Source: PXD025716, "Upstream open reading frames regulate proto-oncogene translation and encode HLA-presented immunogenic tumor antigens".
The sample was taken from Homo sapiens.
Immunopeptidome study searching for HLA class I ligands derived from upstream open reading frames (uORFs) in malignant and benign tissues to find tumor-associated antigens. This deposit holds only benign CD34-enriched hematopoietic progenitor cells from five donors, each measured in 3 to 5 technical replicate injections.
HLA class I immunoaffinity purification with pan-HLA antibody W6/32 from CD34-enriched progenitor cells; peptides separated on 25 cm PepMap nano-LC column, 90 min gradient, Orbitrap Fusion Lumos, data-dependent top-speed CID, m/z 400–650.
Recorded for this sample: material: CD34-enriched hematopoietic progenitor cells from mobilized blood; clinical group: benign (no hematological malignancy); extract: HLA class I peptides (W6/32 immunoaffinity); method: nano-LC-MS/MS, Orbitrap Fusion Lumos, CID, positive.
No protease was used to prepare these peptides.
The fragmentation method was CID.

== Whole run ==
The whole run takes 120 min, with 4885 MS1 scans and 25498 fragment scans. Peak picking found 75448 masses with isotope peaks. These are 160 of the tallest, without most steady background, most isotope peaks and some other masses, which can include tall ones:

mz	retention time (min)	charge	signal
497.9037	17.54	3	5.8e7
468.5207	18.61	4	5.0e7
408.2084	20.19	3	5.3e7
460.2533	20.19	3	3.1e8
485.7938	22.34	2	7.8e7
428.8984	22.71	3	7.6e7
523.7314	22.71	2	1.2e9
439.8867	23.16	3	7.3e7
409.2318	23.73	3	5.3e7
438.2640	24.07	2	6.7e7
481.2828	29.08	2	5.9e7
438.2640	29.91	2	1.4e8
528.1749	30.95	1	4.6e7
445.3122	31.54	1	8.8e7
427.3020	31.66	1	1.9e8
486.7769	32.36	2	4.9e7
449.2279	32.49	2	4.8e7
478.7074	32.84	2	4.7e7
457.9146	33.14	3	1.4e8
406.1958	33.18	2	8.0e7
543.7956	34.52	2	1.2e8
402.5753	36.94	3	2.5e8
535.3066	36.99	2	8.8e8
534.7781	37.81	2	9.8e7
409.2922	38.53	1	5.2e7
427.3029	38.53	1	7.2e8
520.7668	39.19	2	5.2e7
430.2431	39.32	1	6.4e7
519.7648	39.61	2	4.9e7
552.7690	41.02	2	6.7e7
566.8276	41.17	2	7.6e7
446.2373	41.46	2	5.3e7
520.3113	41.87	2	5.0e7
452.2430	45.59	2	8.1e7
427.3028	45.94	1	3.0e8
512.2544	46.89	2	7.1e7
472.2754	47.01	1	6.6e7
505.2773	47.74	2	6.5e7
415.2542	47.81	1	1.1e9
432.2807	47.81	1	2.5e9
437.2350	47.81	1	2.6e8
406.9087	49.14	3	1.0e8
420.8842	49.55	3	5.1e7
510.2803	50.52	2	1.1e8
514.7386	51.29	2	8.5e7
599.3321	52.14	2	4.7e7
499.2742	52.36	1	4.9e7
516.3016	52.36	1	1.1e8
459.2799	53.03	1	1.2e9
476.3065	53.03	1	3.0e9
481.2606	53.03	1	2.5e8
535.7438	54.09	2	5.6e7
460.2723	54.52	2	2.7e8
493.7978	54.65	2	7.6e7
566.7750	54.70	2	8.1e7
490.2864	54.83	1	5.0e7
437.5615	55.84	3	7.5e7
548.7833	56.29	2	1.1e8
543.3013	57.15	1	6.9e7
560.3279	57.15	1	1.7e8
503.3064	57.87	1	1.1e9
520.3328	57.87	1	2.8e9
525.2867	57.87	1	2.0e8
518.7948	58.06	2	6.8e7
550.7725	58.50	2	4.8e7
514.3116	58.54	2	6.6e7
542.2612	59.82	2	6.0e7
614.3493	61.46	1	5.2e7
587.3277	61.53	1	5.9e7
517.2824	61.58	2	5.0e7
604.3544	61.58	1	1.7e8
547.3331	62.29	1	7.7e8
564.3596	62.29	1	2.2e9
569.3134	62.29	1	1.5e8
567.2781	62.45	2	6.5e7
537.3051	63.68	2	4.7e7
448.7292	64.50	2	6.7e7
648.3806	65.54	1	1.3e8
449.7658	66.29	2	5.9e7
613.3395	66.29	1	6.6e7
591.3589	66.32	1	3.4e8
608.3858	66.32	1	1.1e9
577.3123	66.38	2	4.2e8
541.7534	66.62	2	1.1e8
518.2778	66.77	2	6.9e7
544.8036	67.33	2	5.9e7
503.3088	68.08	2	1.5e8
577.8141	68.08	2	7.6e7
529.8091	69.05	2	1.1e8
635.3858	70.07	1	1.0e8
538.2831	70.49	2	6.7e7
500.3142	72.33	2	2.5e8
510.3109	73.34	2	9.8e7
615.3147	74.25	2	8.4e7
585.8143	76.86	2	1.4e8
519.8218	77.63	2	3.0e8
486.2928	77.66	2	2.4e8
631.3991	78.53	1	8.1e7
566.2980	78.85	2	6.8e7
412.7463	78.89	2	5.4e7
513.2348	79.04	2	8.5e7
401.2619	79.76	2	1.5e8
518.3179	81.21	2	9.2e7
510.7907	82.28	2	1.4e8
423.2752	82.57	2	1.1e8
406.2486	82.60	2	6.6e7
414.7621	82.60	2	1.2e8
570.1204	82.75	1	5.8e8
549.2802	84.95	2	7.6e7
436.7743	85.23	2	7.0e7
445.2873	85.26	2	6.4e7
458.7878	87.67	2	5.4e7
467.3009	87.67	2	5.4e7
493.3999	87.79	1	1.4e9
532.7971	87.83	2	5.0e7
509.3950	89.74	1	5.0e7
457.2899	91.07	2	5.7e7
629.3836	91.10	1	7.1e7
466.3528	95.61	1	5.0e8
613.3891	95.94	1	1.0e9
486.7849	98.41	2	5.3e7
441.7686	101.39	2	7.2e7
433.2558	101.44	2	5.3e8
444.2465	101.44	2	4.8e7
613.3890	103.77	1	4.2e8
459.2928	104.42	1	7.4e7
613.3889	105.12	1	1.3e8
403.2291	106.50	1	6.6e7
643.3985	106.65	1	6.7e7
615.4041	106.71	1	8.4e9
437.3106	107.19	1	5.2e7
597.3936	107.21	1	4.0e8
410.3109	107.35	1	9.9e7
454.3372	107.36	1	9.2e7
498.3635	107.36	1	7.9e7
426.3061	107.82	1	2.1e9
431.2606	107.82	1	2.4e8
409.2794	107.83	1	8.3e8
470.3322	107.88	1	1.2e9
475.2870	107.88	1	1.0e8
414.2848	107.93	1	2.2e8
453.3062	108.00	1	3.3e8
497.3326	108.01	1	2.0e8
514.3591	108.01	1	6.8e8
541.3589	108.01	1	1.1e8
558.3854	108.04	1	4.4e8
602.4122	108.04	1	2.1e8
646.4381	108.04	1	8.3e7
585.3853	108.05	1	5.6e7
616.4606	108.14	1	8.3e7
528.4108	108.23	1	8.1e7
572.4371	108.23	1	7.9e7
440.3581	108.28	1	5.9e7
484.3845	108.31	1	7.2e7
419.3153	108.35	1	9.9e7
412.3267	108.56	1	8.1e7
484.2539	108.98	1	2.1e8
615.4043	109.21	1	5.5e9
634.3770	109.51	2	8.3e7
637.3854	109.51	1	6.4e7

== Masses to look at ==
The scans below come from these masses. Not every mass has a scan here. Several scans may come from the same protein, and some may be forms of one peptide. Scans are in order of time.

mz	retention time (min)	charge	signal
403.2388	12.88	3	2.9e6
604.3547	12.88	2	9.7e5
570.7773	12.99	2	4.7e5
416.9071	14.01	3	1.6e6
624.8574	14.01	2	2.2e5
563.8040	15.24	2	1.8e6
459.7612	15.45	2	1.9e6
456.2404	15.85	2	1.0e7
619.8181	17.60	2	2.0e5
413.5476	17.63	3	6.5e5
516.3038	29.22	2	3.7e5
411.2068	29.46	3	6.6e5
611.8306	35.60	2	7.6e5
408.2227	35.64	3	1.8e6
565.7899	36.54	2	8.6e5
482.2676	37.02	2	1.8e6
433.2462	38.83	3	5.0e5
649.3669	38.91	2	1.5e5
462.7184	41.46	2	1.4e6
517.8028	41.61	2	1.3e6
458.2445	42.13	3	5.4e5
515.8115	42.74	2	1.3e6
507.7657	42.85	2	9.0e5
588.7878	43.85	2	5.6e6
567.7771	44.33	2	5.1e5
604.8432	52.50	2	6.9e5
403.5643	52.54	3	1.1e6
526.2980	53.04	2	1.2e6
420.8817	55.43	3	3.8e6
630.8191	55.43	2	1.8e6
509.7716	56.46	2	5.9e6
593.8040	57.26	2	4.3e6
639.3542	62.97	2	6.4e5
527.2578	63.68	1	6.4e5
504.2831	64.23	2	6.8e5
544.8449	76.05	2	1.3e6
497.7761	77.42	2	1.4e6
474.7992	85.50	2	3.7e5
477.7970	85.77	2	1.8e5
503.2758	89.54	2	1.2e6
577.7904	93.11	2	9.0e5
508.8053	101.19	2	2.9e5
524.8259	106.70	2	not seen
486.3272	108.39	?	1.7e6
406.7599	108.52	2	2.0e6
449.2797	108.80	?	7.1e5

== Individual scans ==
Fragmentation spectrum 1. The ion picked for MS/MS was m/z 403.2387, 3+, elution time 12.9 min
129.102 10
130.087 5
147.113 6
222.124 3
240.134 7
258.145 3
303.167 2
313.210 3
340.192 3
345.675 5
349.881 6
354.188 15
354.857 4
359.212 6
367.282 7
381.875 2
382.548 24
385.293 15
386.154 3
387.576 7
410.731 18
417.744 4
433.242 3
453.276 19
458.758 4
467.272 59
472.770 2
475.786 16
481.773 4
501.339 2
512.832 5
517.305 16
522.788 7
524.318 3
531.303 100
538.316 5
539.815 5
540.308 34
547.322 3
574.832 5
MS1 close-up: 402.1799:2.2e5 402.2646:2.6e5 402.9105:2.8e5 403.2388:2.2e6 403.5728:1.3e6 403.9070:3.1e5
Match: RRHQELLQK
Confidence: 99%
Source protein: Inner centromere protein (INCENP, Q9NQS7)
Identified fragments:
- y1, 147.113
- y4, 501.339
- b2, 313.210
- b5²⁺, 354.188
- b6²⁺, 410.731
- b7²⁺, 467.272
- b8²⁺, 531.303
- y1-H2O, 129.102
- y1-NH3, 130.087
- y2-NH3, 258.145
- b3-NH3, 433.242
- b5-NH3²⁺, 345.675
- b7-NH3²⁺, 458.758
- b8-NH3²⁺, 522.788

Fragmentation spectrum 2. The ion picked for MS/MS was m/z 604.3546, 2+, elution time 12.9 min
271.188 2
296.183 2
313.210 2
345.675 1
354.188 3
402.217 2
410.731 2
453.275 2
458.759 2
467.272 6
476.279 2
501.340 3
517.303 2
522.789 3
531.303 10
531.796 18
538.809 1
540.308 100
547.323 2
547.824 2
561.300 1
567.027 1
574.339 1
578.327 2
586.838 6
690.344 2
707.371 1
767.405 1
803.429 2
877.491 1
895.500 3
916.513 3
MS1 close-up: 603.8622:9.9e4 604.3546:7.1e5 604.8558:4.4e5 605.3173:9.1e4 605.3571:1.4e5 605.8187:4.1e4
Same neutral mass as scan 1, in a different charge state and at about the same time. The peaks in common include scan 1's b2, b5²⁺, b6²⁺, b7²⁺, b8²⁺ and y4.
Match: RRHQELLQK
Confidence: 99%
Source protein: Inner centromere protein (INCENP, Q9NQS7)
Identified fragments:
- y4, 501.340
- y7, 895.500
- b2, 313.210
- b4, 578.327
- b5, 707.371
- b5²⁺, 354.188
- b6²⁺, 410.731
- b7²⁺, 467.272
- b8²⁺, 531.303
- y7-H2O, 877.491
- y8-H2O²⁺, 517.303
- b2-NH3, 296.183
- b4-NH3, 561.300
- b5-NH3, 690.344
- b5-NH3²⁺, 345.675
- b6-NH3, 803.429
- b6-NH3²⁺, 402.217
- b7-NH3, 916.513
- b7-NH3²⁺, 458.759
- b8-NH3²⁺, 522.789

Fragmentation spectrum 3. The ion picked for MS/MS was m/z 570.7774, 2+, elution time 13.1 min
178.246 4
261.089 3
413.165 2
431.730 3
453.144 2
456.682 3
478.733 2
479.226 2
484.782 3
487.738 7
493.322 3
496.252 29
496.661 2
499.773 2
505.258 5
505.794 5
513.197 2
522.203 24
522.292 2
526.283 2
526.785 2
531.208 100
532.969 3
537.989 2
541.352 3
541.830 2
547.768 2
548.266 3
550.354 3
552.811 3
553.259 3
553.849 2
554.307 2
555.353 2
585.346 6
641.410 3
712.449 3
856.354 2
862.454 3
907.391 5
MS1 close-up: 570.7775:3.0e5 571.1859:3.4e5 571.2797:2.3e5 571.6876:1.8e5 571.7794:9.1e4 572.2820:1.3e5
Match: KRKGDNYEM
Confidence: 99%
Source protein: Guanine nucleotide exchange factor VAV3 (VAV3, Q9UKW4)
Identified fragments:
- y7, 856.354
- b5, 585.346
- b7, 862.454
- b7²⁺, 431.730
- b8²⁺, 496.252
- y2-H2O, 261.089
- b8-NH3²⁺, 487.738

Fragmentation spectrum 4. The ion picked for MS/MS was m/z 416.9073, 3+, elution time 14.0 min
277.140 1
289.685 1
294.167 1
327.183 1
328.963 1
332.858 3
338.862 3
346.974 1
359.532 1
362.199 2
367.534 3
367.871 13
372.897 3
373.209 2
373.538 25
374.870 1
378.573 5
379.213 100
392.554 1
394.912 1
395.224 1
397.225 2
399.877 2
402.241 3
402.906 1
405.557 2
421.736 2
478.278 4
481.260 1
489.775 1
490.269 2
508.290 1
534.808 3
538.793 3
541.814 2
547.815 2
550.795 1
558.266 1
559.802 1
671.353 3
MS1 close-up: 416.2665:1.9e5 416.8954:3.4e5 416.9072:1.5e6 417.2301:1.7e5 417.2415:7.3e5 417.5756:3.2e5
Match: HRKRYGYRL
Confidence: 90%
Source protein: Ribosome biogenesis protein NSA2 homolog (NSA2, O95478)
Identified fragments:
- y4, 508.290
- y5, 671.353
- y7²⁺, 478.278
- b2, 294.167
- b4²⁺, 289.685
- b7²⁺, 481.260
- y8-NH3²⁺, 547.815
- b2-NH3, 277.140
- b8-NH3²⁺, 550.795

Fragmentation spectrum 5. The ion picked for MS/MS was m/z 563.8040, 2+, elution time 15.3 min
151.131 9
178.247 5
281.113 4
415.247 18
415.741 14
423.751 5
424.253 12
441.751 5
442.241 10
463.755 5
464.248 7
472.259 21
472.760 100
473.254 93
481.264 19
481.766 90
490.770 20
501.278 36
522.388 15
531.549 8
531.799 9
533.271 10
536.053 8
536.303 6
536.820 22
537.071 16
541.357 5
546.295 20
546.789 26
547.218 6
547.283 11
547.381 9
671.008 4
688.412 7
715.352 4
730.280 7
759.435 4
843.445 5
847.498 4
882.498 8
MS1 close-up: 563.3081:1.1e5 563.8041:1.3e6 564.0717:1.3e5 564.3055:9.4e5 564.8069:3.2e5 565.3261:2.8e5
Match: QRKKAYADF
Confidence: 90%
Source protein: Cytochrome c oxidase subunit 6C (COX6C, P09669)
Identified fragments:
- y2, 281.113
- b4, 541.357
- b7²⁺, 423.751
- b8²⁺, 481.264
- y8-H2O²⁺, 490.770
- b8-H2O²⁺, 472.259
- b8-NH3²⁺, 472.760

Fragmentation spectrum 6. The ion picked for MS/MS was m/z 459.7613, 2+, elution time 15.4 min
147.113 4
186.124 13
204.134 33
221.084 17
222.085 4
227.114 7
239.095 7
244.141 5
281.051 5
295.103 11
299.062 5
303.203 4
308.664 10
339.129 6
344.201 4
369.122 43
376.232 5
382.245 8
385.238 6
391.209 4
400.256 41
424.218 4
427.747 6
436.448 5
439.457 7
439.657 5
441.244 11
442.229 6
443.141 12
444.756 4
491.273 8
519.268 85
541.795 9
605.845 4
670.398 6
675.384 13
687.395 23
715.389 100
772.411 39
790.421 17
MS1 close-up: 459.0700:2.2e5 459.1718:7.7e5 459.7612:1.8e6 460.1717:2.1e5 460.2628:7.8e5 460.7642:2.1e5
Match: SRFQPVGK
Confidence: 99%
Source protein: Kinesin-like protein KIF21B (KIF21B, O75037)
Identified fragments:
- y1, 147.113
- y2, 204.134
- y3, 303.203
- y4, 400.256
- y6, 675.384
- b2, 244.141
- b3, 391.209
- b4, 519.268
- b5²⁺, 308.664
- b6, 715.389
- b7, 772.411
- y2-H2O, 186.124
- y4-H2O, 382.245
- b2-NH3, 227.114
- a4, 491.273
- a6, 687.395

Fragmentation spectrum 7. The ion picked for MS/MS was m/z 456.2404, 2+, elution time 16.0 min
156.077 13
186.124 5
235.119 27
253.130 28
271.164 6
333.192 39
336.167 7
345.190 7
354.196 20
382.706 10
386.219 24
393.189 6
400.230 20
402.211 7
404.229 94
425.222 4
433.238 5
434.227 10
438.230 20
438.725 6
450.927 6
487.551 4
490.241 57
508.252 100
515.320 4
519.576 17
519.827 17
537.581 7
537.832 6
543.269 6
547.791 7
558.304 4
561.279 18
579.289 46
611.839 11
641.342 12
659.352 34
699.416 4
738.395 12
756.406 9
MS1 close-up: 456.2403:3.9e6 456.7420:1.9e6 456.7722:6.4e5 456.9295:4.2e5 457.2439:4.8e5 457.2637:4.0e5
Match: FGKAPGTPH
Confidence: 99%
Source protein: Large ribosomal subunit protein eL18 (RPL18, Q07020)
Identified fragments:
- y1, 156.077
- y2, 253.130
- y5, 508.252
- y6, 579.289
- y7²⁺, 354.196
- y8²⁺, 382.706
- b3, 333.192
- b4, 404.229
- b6, 558.304
- b7, 659.352
- b8, 756.406
- y2-H2O, 235.119
- y3-H2O, 336.167
- y4-H2O, 393.189
- y5-H2O, 490.241
- y6-H2O, 561.279
- y7-H2O²⁺, 345.190
- b4-H2O, 386.219
- b7-H2O, 641.342
- b8-H2O, 738.395
- GK internal, 186.124

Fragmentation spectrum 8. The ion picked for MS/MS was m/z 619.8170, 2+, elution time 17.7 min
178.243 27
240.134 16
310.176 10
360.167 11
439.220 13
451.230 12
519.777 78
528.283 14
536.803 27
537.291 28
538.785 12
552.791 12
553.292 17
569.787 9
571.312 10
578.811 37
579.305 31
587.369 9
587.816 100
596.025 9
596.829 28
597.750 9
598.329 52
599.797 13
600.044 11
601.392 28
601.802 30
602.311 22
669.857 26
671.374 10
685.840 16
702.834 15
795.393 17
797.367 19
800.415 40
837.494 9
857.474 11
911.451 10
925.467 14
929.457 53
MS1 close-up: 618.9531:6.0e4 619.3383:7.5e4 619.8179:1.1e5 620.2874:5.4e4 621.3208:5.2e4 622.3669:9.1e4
Match: AEIKQTEEKY
Confidence: 99%
Source protein: Guanine nucleotide exchange factor VAV3 (VAV3, Q9UKW4)
Identified fragments:
- y2, 310.176
- y3, 439.220
- y6, 797.367
- y7, 925.467
- y8²⁺, 519.777
- b6, 671.374
- b7, 800.415
- b8, 929.457
- b8-H2O, 911.451

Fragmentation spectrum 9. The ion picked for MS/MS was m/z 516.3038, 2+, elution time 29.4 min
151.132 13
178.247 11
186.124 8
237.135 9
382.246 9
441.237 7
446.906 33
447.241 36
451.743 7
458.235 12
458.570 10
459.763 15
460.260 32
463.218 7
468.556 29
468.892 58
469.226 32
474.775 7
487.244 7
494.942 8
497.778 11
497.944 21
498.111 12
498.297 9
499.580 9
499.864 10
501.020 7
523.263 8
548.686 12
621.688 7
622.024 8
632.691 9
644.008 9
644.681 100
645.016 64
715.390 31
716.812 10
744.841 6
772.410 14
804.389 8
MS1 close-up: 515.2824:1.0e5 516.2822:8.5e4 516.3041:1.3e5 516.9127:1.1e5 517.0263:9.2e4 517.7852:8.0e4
Match: SRFQPVGKL
Confidence: 85%
Source protein: Kinesin-like protein KIF21B (KIF21B, O75037)
Identified fragments:
- b6, 715.390
- b7, 772.410

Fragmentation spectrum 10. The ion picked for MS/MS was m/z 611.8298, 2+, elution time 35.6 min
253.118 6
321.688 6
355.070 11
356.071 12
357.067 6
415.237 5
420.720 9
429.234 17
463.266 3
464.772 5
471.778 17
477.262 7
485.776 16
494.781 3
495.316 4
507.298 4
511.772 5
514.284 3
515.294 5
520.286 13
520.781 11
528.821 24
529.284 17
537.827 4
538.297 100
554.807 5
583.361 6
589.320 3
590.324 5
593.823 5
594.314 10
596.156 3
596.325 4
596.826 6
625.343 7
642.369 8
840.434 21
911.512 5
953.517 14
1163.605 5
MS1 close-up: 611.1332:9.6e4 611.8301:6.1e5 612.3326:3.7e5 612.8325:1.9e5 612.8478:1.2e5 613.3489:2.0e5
Match: RRLSESQLSF
Confidence: 90%
Source protein: RNA-binding protein 14 (RBM14, Q96PK6)
Identified fragments:
- y2, 253.118
- b5, 642.369
- b5²⁺, 321.688
- b7²⁺, 429.234
- b8²⁺, 485.776
- b4-H2O, 495.316
- b5-NH3, 625.343
- b7-NH3, 840.434
- b7-NH3²⁺, 420.720
- b8-NH3, 953.517
- b8-NH3²⁺, 477.262
- b9-H2O²⁺, 520.286
- b9-NH3²⁺, 520.781

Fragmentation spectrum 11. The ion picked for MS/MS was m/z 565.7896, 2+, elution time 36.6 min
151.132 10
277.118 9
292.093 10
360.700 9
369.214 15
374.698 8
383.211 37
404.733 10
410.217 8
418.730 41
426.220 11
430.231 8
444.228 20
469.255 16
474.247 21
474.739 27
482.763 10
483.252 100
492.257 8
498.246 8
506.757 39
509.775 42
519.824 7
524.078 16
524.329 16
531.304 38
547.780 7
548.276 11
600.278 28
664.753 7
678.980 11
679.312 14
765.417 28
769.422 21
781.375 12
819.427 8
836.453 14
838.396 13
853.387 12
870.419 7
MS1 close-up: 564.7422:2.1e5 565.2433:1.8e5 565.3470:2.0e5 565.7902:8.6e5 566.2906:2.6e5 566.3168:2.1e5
Match: QRVFPHAEF
Confidence: 99%
Source protein: ATPase family AAA domain-containing protein 2 (ATAD2, Q6PL18)
Identified fragments:
- y5, 600.278
- b4, 531.304
- b6, 765.417
- b6²⁺, 383.211
- b7, 836.453
- b7²⁺, 418.730
- b8²⁺, 483.252
- y2-H2O, 277.118
- b6-NH3²⁺, 374.698
- b7-NH3, 819.427
- b7-NH3²⁺, 410.217
- b8-H2O²⁺, 474.247
- b8-NH3²⁺, 474.739

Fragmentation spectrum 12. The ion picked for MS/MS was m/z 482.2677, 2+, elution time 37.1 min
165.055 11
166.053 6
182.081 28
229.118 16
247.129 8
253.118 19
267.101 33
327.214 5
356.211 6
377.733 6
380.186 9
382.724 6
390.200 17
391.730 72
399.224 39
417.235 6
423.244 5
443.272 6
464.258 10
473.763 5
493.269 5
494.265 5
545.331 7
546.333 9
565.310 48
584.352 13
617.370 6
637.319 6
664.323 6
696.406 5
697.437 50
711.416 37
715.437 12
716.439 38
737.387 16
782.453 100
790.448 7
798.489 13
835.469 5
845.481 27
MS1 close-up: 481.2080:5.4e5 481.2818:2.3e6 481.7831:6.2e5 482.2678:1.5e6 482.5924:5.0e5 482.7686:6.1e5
Match: ARVPSSLAY
Confidence: 90%
Source protein: Inner centromere protein (INCENP, Q9NQS7)
Identified fragments:
- y1, 182.081
- y2, 253.118
- y6, 637.319
- b3, 327.214
- b7, 711.416
- b7²⁺, 356.211
- b8, 782.453
- b8²⁺, 391.730
- b8-H2O²⁺, 382.724
Probable second peptide in the scan: GRTGVLITM(ox), 2+, precursor 482.27. Ions: y1 166.053, y2 267.101, y3 380.186, y4 493.269, b6 584.352, b7 697.437, b8 798.489

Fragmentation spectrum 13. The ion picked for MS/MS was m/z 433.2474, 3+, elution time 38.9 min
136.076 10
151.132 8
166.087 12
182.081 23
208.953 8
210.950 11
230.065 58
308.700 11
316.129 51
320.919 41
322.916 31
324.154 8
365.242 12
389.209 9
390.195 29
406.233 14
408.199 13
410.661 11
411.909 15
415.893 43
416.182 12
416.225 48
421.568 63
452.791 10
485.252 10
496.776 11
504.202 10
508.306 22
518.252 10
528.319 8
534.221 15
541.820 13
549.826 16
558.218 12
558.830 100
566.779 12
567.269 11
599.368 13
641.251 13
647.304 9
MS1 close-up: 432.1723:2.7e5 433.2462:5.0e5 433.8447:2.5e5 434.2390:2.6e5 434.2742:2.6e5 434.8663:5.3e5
Match: KRAFIITGQTY
Confidence: 90%
Source protein: Adenylosuccinate lyase (ADSL, P30566)
Identified fragments:
- y1, 182.081
- b5²⁺, 308.700
- b6²⁺, 365.242
- b9²⁺, 508.306
- b10²⁺, 558.830
- b5-NH3, 599.368
- b10-H2O²⁺, 549.826
- imm. Y, 136.076

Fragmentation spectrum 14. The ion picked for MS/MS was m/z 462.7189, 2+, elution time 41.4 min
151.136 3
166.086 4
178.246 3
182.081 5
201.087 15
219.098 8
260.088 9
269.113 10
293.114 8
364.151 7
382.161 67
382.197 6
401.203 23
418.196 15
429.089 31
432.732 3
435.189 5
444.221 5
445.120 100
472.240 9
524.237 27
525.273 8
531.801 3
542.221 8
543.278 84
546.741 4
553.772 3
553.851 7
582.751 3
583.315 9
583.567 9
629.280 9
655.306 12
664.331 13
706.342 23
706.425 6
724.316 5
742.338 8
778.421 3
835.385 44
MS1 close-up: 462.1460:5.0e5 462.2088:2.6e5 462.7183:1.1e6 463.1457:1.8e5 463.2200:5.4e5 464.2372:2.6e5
Match: SLAEAAYEA
Confidence: 99%
Source protein: Importin subunit beta-1 (KPNB1, Q14974)
Identified fragments:
- y2, 219.098
- y3, 382.161
- y5, 524.237
- y7, 724.316
- b4, 401.203
- b5, 472.240
- b6, 543.278
- b7, 706.342
- b8, 835.385
- y2-H2O, 201.087
- y3-H2O, 364.151
- y4-H2O, 435.189
- b6-H2O, 525.273
- YE internal, 293.114

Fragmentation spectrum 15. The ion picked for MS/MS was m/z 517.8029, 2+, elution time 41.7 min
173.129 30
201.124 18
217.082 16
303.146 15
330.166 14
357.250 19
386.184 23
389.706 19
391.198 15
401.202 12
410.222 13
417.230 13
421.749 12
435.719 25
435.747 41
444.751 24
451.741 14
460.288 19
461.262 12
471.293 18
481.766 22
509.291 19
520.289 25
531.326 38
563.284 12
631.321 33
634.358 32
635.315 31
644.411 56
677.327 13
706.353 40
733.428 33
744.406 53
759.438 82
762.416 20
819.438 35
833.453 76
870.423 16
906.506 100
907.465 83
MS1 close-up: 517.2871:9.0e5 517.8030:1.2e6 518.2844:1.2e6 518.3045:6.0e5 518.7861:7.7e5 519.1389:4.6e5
Match: KFDLAARTL
Confidence: 99%
Source protein: Probable E3 ubiquitin-protein ligase HERC1 (HERC1, Q15751)
Identified fragments:
- y4, 460.288
- y5, 531.326
- y6, 644.411
- y7, 759.438
- y8, 906.506
- b3, 391.198
- y8-H2O²⁺, 444.751
- p-NH3²⁺, 509.291

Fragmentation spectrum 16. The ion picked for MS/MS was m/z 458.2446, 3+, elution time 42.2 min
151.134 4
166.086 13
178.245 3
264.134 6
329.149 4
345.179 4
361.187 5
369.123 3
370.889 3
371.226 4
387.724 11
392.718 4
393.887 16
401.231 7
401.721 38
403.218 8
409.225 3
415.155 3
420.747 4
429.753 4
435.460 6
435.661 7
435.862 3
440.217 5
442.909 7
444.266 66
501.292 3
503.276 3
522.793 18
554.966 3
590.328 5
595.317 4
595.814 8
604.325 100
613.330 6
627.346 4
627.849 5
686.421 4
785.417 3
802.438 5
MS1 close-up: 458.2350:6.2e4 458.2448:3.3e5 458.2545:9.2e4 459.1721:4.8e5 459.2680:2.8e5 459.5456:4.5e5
Match: SRMKNKLWYF
Confidence: 90%
Source protein: Diacylglycerol kinase alpha (DGKA, P23743) (or a close relative)
Identified fragments:
- y1, 166.086
- y2, 329.149
- b4, 503.276
- b7²⁺, 429.753
- b8²⁺, 522.793
- b9²⁺, 604.325
- b7-H2O²⁺, 420.747
- b9-H2O²⁺, 595.317
- b9-NH3²⁺, 595.814

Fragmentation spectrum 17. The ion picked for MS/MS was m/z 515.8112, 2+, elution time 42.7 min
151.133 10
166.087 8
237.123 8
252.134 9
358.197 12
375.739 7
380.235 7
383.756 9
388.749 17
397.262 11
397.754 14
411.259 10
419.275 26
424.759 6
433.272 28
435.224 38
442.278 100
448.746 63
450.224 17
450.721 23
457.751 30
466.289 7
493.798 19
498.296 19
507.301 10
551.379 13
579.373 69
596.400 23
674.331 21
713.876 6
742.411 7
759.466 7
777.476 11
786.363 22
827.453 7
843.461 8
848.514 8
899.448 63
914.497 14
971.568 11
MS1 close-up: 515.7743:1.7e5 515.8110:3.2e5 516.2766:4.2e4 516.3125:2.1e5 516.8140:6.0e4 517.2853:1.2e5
Match: RRGIIPTAF
Confidence: 90%
Source protein: Ral GTPase-activating protein subunit alpha-2 (RALGAPA2, Q2PPJ7)
Identified fragments:
- y1, 166.087
- y2, 237.123
- y4, 435.224
- b5, 596.400
- b7²⁺, 397.754
- b8²⁺, 433.272
- b4-NH3, 466.289
- b5-NH3, 579.373
- b7-NH3, 777.476
- b7-H2O²⁺, 388.749
- b8-NH3, 848.514
- b8-NH3²⁺, 424.759
- p-NH3²⁺, 507.301

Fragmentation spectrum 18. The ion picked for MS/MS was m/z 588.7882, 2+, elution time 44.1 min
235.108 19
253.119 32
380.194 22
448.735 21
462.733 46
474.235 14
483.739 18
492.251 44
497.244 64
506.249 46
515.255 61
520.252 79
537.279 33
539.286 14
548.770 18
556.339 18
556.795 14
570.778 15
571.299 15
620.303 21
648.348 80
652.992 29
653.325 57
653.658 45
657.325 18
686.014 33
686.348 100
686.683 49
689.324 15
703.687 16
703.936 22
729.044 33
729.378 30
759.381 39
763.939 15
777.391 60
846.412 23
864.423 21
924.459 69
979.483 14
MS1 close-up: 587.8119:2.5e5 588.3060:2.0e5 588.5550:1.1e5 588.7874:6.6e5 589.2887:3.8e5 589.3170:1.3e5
Match: SRFEKEFSF
Confidence: 99%
Source protein: Pericentrin (PCNT, O95613)
Identified fragments:
- y2, 253.119
- y5, 657.325
- b4, 520.252
- b5, 648.348
- b6, 777.391
- b7, 924.459
- b7²⁺, 462.733
- b8²⁺, 506.249
- y2-H2O, 235.108
- b6-H2O, 759.381
- b6-H2O²⁺, 380.194
- b8-H2O²⁺, 497.244

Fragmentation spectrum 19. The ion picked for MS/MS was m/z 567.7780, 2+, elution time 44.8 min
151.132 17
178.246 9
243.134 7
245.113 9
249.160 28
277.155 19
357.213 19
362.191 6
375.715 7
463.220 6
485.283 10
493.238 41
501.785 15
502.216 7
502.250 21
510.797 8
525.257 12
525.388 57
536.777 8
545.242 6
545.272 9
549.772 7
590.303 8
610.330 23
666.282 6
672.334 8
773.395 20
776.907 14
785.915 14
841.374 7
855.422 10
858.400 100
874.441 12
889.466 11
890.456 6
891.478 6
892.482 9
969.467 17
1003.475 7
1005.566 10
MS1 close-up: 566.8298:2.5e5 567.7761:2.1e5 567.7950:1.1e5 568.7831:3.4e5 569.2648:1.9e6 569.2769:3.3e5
Match: LYGEKTYNF
Confidence: 99%
Source protein: Leukocyte elastase inhibitor (SERPINB1, P30740)
Identified fragments:
- y5, 672.334
- y7, 858.400
- b2, 277.155
- b4, 463.220
- b7, 855.422
- b8, 969.467
- y7-NH3, 841.374
- a2, 249.160

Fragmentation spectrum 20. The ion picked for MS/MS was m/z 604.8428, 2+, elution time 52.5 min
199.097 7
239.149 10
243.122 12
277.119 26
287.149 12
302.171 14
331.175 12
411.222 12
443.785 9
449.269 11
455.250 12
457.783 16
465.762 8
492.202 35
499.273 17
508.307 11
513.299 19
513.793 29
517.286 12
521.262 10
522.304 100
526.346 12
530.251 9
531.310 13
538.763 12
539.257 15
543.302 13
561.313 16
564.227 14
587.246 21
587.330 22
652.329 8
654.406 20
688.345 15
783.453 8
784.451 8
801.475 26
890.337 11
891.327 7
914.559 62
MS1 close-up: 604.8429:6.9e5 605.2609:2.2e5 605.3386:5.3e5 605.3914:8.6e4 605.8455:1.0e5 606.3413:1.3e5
Match: KRLQQFLEF
Confidence: 99%
Source protein: Nucleoporin NDC1 (NDC1, Q9BTX1)
Identified fragments:
- b4, 526.346
- b5, 654.406
- b6, 801.475
- b7, 914.559
- b7²⁺, 457.783
- b8²⁺, 522.304
- y2-H2O, 277.119
- b6-NH3, 784.451
- b7-NH3²⁺, 449.269
- b8-H2O²⁺, 513.299
- b8-NH3²⁺, 513.793

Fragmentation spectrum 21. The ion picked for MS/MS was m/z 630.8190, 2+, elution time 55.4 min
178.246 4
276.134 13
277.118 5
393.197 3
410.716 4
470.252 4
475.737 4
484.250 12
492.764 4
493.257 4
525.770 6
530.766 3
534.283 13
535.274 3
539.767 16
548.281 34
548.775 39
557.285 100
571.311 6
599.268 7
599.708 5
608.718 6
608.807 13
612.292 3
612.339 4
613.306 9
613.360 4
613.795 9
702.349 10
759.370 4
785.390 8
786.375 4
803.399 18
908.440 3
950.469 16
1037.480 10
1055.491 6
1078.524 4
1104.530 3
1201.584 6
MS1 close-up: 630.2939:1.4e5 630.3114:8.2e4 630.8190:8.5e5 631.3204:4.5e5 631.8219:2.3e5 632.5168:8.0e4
Match: RRFQMTFQF
Confidence: 99%
Source protein: Nucleolar MIF4G domain-containing protein 1 (NOM1, Q5C9Z4)
Identified fragments:
- y8, 1104.530
- b6²⁺, 410.716
- b7²⁺, 484.250
- b8²⁺, 548.281
- y2-H2O, 276.134
- y2-NH3, 277.118
- b4-NH3, 571.311
- b5-NH3, 702.349
- b6-NH3, 803.399
- b7-NH3, 950.469
- b7-NH3²⁺, 475.737
- b8-NH3, 1078.524
- b8-NH3²⁺, 539.767

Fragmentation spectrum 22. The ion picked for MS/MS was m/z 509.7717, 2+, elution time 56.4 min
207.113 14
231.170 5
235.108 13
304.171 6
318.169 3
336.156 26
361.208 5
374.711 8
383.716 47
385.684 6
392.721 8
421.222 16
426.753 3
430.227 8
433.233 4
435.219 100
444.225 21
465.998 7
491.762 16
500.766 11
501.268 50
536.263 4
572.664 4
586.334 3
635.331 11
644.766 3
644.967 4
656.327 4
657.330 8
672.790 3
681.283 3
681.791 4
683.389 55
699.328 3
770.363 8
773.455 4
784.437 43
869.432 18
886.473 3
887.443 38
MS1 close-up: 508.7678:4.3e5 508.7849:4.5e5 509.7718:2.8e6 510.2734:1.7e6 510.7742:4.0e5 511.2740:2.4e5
Match: AYTPFHAVL
Confidence: 99%
Source protein: Integrator complex subunit 14 (INTS14, Q96SY0)
Identified fragments:
- y2, 231.170
- y5, 586.334
- y6, 683.389
- y7, 784.437
- y7²⁺, 392.721
- b2, 235.108
- b3, 336.156
- b8, 887.443
- b8²⁺, 444.225
- y7-H2O²⁺, 383.716
- b6-H2O, 699.328
- b7-H2O, 770.363
- b7-H2O²⁺, 385.684
- b8-H2O, 869.432
- b8-H2O²⁺, 435.219
- a2, 207.113
- p-H2O²⁺, 500.766

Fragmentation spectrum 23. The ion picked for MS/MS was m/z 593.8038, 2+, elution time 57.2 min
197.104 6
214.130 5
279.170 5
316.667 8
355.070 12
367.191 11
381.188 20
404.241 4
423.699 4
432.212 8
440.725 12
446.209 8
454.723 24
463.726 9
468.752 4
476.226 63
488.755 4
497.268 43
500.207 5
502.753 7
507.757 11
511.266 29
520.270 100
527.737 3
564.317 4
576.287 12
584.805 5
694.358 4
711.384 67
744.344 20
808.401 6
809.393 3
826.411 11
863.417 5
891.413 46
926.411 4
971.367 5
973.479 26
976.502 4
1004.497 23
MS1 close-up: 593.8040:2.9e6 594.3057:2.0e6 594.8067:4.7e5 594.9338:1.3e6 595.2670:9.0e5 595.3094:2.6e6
Match: GRFDREFLF
Confidence: 99%
Source protein: ATPase family AAA domain-containing protein 2 (ATAD2, Q6PL18) (or a close relative)
Identified fragments:
- y2, 279.170
- y5, 711.384
- y6, 826.411
- y7, 973.479
- b2, 214.130
- b4, 476.226
- b5²⁺, 316.667
- b6²⁺, 381.188
- b7²⁺, 454.723
- b8²⁺, 511.266
- y5-NH3, 694.358
- y6-H2O, 808.401
- b2-NH3, 197.104
- b6-NH3, 744.344
- b7-NH3, 891.413
- b7-NH3²⁺, 446.209
- b8-NH3, 1004.497
- b8-NH3²⁺, 502.753
- p-H2O²⁺, 584.805

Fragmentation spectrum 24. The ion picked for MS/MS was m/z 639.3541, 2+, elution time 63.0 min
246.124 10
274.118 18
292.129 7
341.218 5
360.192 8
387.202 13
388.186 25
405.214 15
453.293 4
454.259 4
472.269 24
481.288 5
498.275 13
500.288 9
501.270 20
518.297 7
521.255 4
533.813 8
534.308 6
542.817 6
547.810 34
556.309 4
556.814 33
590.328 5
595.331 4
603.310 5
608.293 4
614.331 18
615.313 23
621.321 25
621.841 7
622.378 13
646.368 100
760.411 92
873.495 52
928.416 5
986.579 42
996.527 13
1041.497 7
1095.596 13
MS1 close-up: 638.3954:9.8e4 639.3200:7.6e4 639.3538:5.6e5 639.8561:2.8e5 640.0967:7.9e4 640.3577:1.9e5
Match: QYILNPRQVF
Confidence: 99%
Source protein: Diacylglycerol kinase alpha (DGKA, P23743)
Identified fragments:
- y5, 646.368
- y6, 760.411
- y7, 873.495
- y8, 986.579
- b2, 292.129
- b3, 405.214
- b4, 518.297
- b9²⁺, 556.814
- b2-H2O, 274.118
- b3-H2O, 387.202
- b3-NH3, 388.186
- b4-H2O, 500.288
- b4-NH3, 501.270
- b5-H2O, 614.331
- b5-NH3, 615.313
- b8-NH3, 996.527
- b8-H2O²⁺, 498.275
- b9-NH3, 1095.596
- b9-H2O²⁺, 547.810
- ILN internal, 341.218
- LNPR internal, 481.288

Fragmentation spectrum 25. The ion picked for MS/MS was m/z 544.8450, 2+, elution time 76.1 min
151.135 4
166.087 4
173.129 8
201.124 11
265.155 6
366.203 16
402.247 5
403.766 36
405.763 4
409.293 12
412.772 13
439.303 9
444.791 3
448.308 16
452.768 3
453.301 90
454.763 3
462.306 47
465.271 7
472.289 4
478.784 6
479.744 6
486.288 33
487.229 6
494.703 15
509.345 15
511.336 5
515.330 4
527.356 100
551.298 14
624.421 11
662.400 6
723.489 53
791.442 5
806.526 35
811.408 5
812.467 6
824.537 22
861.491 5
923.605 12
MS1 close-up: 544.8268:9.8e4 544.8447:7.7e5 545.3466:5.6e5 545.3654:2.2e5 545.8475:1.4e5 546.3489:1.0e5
Match: QRLLLVTVF
Confidence: 99%
Source protein: Probable E3 ubiquitin-protein ligase HERC1 (HERC1, Q15751)
Identified fragments:
- y1, 166.087
- y2, 265.155
- y3, 366.203
- y4, 465.271
- b4, 511.336
- b5, 624.421
- b6, 723.489
- b7, 824.537
- b7²⁺, 412.772
- b8, 923.605
- b8²⁺, 462.306
- b7-H2O, 806.526
- b7-H2O²⁺, 403.766
- b8-H2O²⁺, 453.301
- VT-CO internal, 173.129
- VT internal, 201.124

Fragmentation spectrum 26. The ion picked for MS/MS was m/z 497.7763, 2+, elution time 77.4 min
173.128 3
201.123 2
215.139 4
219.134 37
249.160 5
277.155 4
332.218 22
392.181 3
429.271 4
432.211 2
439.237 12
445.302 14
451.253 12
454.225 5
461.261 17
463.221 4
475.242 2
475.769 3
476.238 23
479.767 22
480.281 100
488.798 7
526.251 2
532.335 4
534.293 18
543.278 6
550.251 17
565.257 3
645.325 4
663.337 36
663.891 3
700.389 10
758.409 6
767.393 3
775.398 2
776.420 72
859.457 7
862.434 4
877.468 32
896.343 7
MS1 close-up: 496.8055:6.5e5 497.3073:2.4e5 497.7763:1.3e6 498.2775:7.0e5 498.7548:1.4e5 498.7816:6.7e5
Match: YLDASLITV
Confidence: 99%
Source protein: ATP-dependent RNA helicase DHX8 (DHX8, Q14562)
Identified fragments:
- y2, 219.134
- y3, 332.218
- y4, 445.302
- y5, 532.335
- b2, 277.155
- b3, 392.181
- b4, 463.221
- b5, 550.251
- b6, 663.337
- b7, 776.420
- b8, 877.468
- y2-H2O, 201.123
- y7-H2O, 700.389
- b6-H2O, 645.325
- b7-H2O, 758.409
- b8-H2O, 859.457
- a2, 249.160
- IT internal, 215.139

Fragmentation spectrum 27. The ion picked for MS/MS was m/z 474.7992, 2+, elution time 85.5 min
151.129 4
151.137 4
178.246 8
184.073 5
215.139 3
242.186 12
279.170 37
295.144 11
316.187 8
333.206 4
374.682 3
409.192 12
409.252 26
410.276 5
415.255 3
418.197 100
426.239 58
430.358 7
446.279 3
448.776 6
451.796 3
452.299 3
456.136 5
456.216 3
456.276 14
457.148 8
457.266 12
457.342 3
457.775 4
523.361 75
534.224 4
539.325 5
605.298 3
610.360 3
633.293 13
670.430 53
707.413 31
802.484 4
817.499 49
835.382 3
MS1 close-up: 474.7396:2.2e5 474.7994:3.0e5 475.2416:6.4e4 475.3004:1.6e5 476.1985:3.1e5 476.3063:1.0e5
Match: KLPAIFFL
Confidence: 50%
Also possible: KLPALFFL (prob. 50%)
The sequence fits with Ile and with Leu.
Source protein: Probable ATP-dependent RNA helicase DDX60-like (DDX60L, Q5H9U9) (or a close relative)
Identified fragments (top candidate):
- y2, 279.170
- y3, 426.239
- y4, 539.325
- y5, 610.360
- y6, 707.413
- b2, 242.186
- b4, 410.276
- b5, 523.361
- b6, 670.430
- b7, 817.499
- b7²⁺, 409.252
- FF internal, 295.144

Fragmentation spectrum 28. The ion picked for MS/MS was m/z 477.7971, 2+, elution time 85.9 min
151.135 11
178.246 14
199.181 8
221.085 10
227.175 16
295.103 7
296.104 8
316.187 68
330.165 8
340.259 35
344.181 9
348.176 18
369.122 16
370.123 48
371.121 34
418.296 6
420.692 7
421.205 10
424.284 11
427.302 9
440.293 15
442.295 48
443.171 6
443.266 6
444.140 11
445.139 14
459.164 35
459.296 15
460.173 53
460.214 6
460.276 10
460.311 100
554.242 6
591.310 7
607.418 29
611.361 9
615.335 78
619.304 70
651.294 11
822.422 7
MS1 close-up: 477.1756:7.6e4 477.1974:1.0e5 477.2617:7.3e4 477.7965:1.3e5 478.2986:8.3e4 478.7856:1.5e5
Match: LLLPGLETV
Confidence: 90%
Source protein: Telomere-associated protein RIF1 (RIF1, Q5UIP0)
Identified fragments:
- y3, 348.176
- y6, 615.335
- b2, 227.175
- b3, 340.259
- b6, 607.418
- y3-H2O, 330.165
- a2, 199.181
- LET internal, 344.181

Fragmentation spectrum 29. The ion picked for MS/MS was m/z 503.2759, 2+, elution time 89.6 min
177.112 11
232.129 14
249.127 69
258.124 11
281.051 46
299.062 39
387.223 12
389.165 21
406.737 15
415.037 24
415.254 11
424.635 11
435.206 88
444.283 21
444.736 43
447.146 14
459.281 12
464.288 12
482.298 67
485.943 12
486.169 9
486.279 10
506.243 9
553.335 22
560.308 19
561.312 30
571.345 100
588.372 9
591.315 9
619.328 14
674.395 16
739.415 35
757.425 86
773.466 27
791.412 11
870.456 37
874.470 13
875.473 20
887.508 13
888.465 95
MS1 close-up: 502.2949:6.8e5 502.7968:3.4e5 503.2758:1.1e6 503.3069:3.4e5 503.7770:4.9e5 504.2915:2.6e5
Match: TLATIAWMV
Confidence: 99%
Source protein: Glioma pathogenesis-related protein 1 (GLIPR1, P48060)
Identified fragments:
- y2, 249.127
- y3, 435.206
- y4, 506.243
- y5, 619.328
- y7, 791.412
- b4, 387.223
- b6, 571.345
- b7, 757.425
- b8, 888.465
- b5-H2O, 482.298
- b6-H2O, 553.335
- b7-H2O, 739.415
- b8-H2O, 870.456
- AW internal, 258.124
- AWM internal, 389.165

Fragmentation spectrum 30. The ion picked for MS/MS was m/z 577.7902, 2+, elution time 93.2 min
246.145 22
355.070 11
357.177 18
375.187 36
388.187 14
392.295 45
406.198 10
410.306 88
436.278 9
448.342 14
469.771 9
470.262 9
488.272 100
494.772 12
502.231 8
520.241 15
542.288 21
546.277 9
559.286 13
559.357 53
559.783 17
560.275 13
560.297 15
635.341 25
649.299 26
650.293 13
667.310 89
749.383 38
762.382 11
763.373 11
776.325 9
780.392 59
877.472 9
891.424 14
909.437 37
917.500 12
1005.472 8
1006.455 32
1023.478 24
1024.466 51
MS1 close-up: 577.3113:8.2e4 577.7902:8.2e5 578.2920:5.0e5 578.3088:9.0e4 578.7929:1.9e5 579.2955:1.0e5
Match: EYINFLENL
Confidence: 99%
Source protein: Probable ATP-dependent RNA helicase DDX60-like (DDX60L, Q5H9U9)
Identified fragments:
- y2, 246.145
- y3, 375.187
- y4, 488.272
- y5, 635.341
- y6, 749.383
- b3, 406.198
- b4, 520.241
- b5, 667.310
- b6, 780.392
- b7, 909.437
- b8, 1023.478
- y3-H2O, 357.177
- y4-H2O, 470.262
- b3-H2O, 388.187
- b4-H2O, 502.231
- b5-H2O, 649.299
- b6-H2O, 762.382
- b6-NH3, 763.373
- b7-H2O, 891.424
- b8-H2O, 1005.472
- b8-NH3, 1006.455

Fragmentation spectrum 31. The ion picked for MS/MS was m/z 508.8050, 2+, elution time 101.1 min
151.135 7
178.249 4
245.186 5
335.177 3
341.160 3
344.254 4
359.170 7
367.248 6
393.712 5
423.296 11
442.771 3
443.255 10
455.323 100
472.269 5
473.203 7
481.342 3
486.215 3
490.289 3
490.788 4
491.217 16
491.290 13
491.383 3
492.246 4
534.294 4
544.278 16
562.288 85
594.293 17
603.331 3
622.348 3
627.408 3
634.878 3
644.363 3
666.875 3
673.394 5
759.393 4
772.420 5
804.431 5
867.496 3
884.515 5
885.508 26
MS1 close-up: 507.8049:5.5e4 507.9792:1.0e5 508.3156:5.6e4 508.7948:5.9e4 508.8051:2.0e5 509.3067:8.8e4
Match: VFDSIPLLI
Confidence: 85%
Source protein: Tyrosine-protein kinase ITK/TSK (ITK, Q08881)
Identified fragments:
- y2, 245.186
- y4, 455.323
- b5, 562.288
- b7, 772.420
- b8, 885.508
- b5-H2O, 544.278
- b8-H2O, 867.496
- a5, 534.294

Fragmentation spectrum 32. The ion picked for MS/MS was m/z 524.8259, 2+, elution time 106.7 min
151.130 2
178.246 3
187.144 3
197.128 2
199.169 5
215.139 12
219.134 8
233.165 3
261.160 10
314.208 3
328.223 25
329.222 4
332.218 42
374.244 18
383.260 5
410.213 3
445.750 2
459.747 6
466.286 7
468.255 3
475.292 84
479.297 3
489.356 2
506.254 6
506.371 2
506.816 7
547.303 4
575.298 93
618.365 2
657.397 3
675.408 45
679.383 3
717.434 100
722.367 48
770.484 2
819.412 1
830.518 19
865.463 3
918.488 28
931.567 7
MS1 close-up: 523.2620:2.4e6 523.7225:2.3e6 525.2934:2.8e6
Match: FLIPFVITV
Confidence: 99%
Source protein: S-geranylgeranyl-glutathione receptor P2RY8 (P2RY8, Q86VZ1)
Identified fragments:
- y2, 219.134
- y3, 332.218
- y6, 675.408
- b2, 261.160
- b3, 374.244
- b5, 618.365
- b6, 717.434
- b7, 830.518
- b8, 931.567
- y3-H2O, 314.208
- y6-H2O, 657.397
- y7-H2O, 770.484
- a2, 233.165
- IT-CO internal, 187.144
- IT-H2O internal, 197.128
- IT internal, 215.139

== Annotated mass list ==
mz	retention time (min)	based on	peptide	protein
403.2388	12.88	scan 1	RRHQELLQK	INCENP
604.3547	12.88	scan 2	RRHQELLQK	INCENP
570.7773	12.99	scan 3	KRKGDNYEM	VAV3
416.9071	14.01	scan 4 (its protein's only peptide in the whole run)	HRKRYGYRL	NSA2 (rests on one peptide)
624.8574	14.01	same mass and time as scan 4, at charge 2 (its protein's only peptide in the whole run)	HRKRYGYRL	NSA2 (rests on one peptide)
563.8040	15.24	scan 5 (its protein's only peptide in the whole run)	QRKKAYADF	COX6C (rests on one peptide)
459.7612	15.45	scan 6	SRFQPVGK	KIF21B
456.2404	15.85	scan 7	FGKAPGTPH	RPL18
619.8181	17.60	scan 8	AEIKQTEEKY	VAV3
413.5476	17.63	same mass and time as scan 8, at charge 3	AEIKQTEEKY	VAV3
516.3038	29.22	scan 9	SRFQPVGKL	KIF21B
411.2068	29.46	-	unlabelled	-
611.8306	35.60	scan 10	RRLSESQLSF	RBM14
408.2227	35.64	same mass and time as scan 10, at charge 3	RRLSESQLSF	RBM14
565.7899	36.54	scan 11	QRVFPHAEF	ATAD2
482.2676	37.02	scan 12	ARVPSSLAY	INCENP
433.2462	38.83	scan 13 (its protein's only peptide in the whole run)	KRAFIITGQTY	ADSL (rests on one peptide)
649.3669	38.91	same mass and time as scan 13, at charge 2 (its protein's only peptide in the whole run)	KRAFIITGQTY	ADSL (rests on one peptide)
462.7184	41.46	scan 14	SLAEAAYEA	KPNB1
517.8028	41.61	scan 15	KFDLAARTL	HERC1
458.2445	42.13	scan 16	SRMKNKLWYF	DGKA (or a close relative)
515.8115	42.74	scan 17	RRGIIPTAF	RALGAPA2
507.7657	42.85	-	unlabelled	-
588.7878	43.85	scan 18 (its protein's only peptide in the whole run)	SRFEKEFSF	PCNT (rests on one peptide)
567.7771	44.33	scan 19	LYGEKTYNF	SERPINB1
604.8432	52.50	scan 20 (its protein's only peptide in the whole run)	KRLQQFLEF	NDC1 (rests on one peptide)
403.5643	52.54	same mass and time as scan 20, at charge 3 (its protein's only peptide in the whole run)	KRLQQFLEF	NDC1 (rests on one peptide)
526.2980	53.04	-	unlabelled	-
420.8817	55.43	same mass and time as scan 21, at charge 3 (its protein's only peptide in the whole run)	RRFQMTFQF	NOM1 (rests on one peptide)
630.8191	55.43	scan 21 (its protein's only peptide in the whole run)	RRFQMTFQF	NOM1 (rests on one peptide)
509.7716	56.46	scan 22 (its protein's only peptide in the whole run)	AYTPFHAVL	INTS14 (rests on one peptide)
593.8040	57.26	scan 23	GRFDREFLF	ATAD2 (or a close relative)
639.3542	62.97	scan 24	QYILNPRQVF	DGKA
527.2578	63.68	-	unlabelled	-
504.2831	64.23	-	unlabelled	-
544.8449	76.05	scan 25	QRLLLVTVF	HERC1
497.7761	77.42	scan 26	YLDASLITV	DHX8
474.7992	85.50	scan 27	KLPAIFFL (I or L uncertain)	DDX60L (or a close relative)
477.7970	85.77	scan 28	LLLPGLETV	RIF1
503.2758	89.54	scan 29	TLATIAWMV	GLIPR1
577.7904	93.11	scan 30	EYINFLENL	DDX60L
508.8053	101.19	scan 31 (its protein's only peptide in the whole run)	VFDSIPLLI	ITK (rests on one peptide)
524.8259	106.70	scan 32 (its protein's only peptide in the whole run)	FLIPFVITV	P2RY8 (rests on one peptide)
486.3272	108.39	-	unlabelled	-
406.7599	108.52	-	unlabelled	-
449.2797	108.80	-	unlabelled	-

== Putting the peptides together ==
- Scans 1, 2 and 12: 2 peptides of Inner centromere protein (INCENP, Q9NQS7). These scans cover residues 658-666 and 905-913 of its 918 residues.
- Scans 3 and 8: 2 peptides of Guanine nucleotide exchange factor VAV3 (VAV3, Q9UKW4). These scans cover residues 198-207 and 433-441 of its 847 residues.
- Scans 6 and 9: 2 peptides of Kinesin-like protein KIF21B (KIF21B, O75037). These scans cover residues 1441-1449 of its 1637 residues.
- Scans 11 and 23: 2 peptides of ATPase family AAA domain-containing protein 2 (ATAD2, Q6PL18). These scans cover residues 588-596 and 721-729 of its 1390 residues. 1 of the peptides could also come from a close relative.
- Scans 15 and 25: 2 peptides of Probable E3 ubiquitin-protein ligase HERC1 (HERC1, Q15751). These scans cover residues 1751-1759 and 2881-2889 of its 4861 residues.
- Scans 16 and 24: 2 peptides of Diacylglycerol kinase alpha (DGKA, P23743). These scans cover residues 398-407 and 550-559 of its 735 residues. 1 of the peptides could also come from a close relative.
- Scans 27 and 30: 2 peptides of Probable ATP-dependent RNA helicase DDX60-like (DDX60L, Q5H9U9). These scans cover residues 1106-1113 and 1184-1192 of its 1706 residues. 1 of the peptides could also come from a close relative.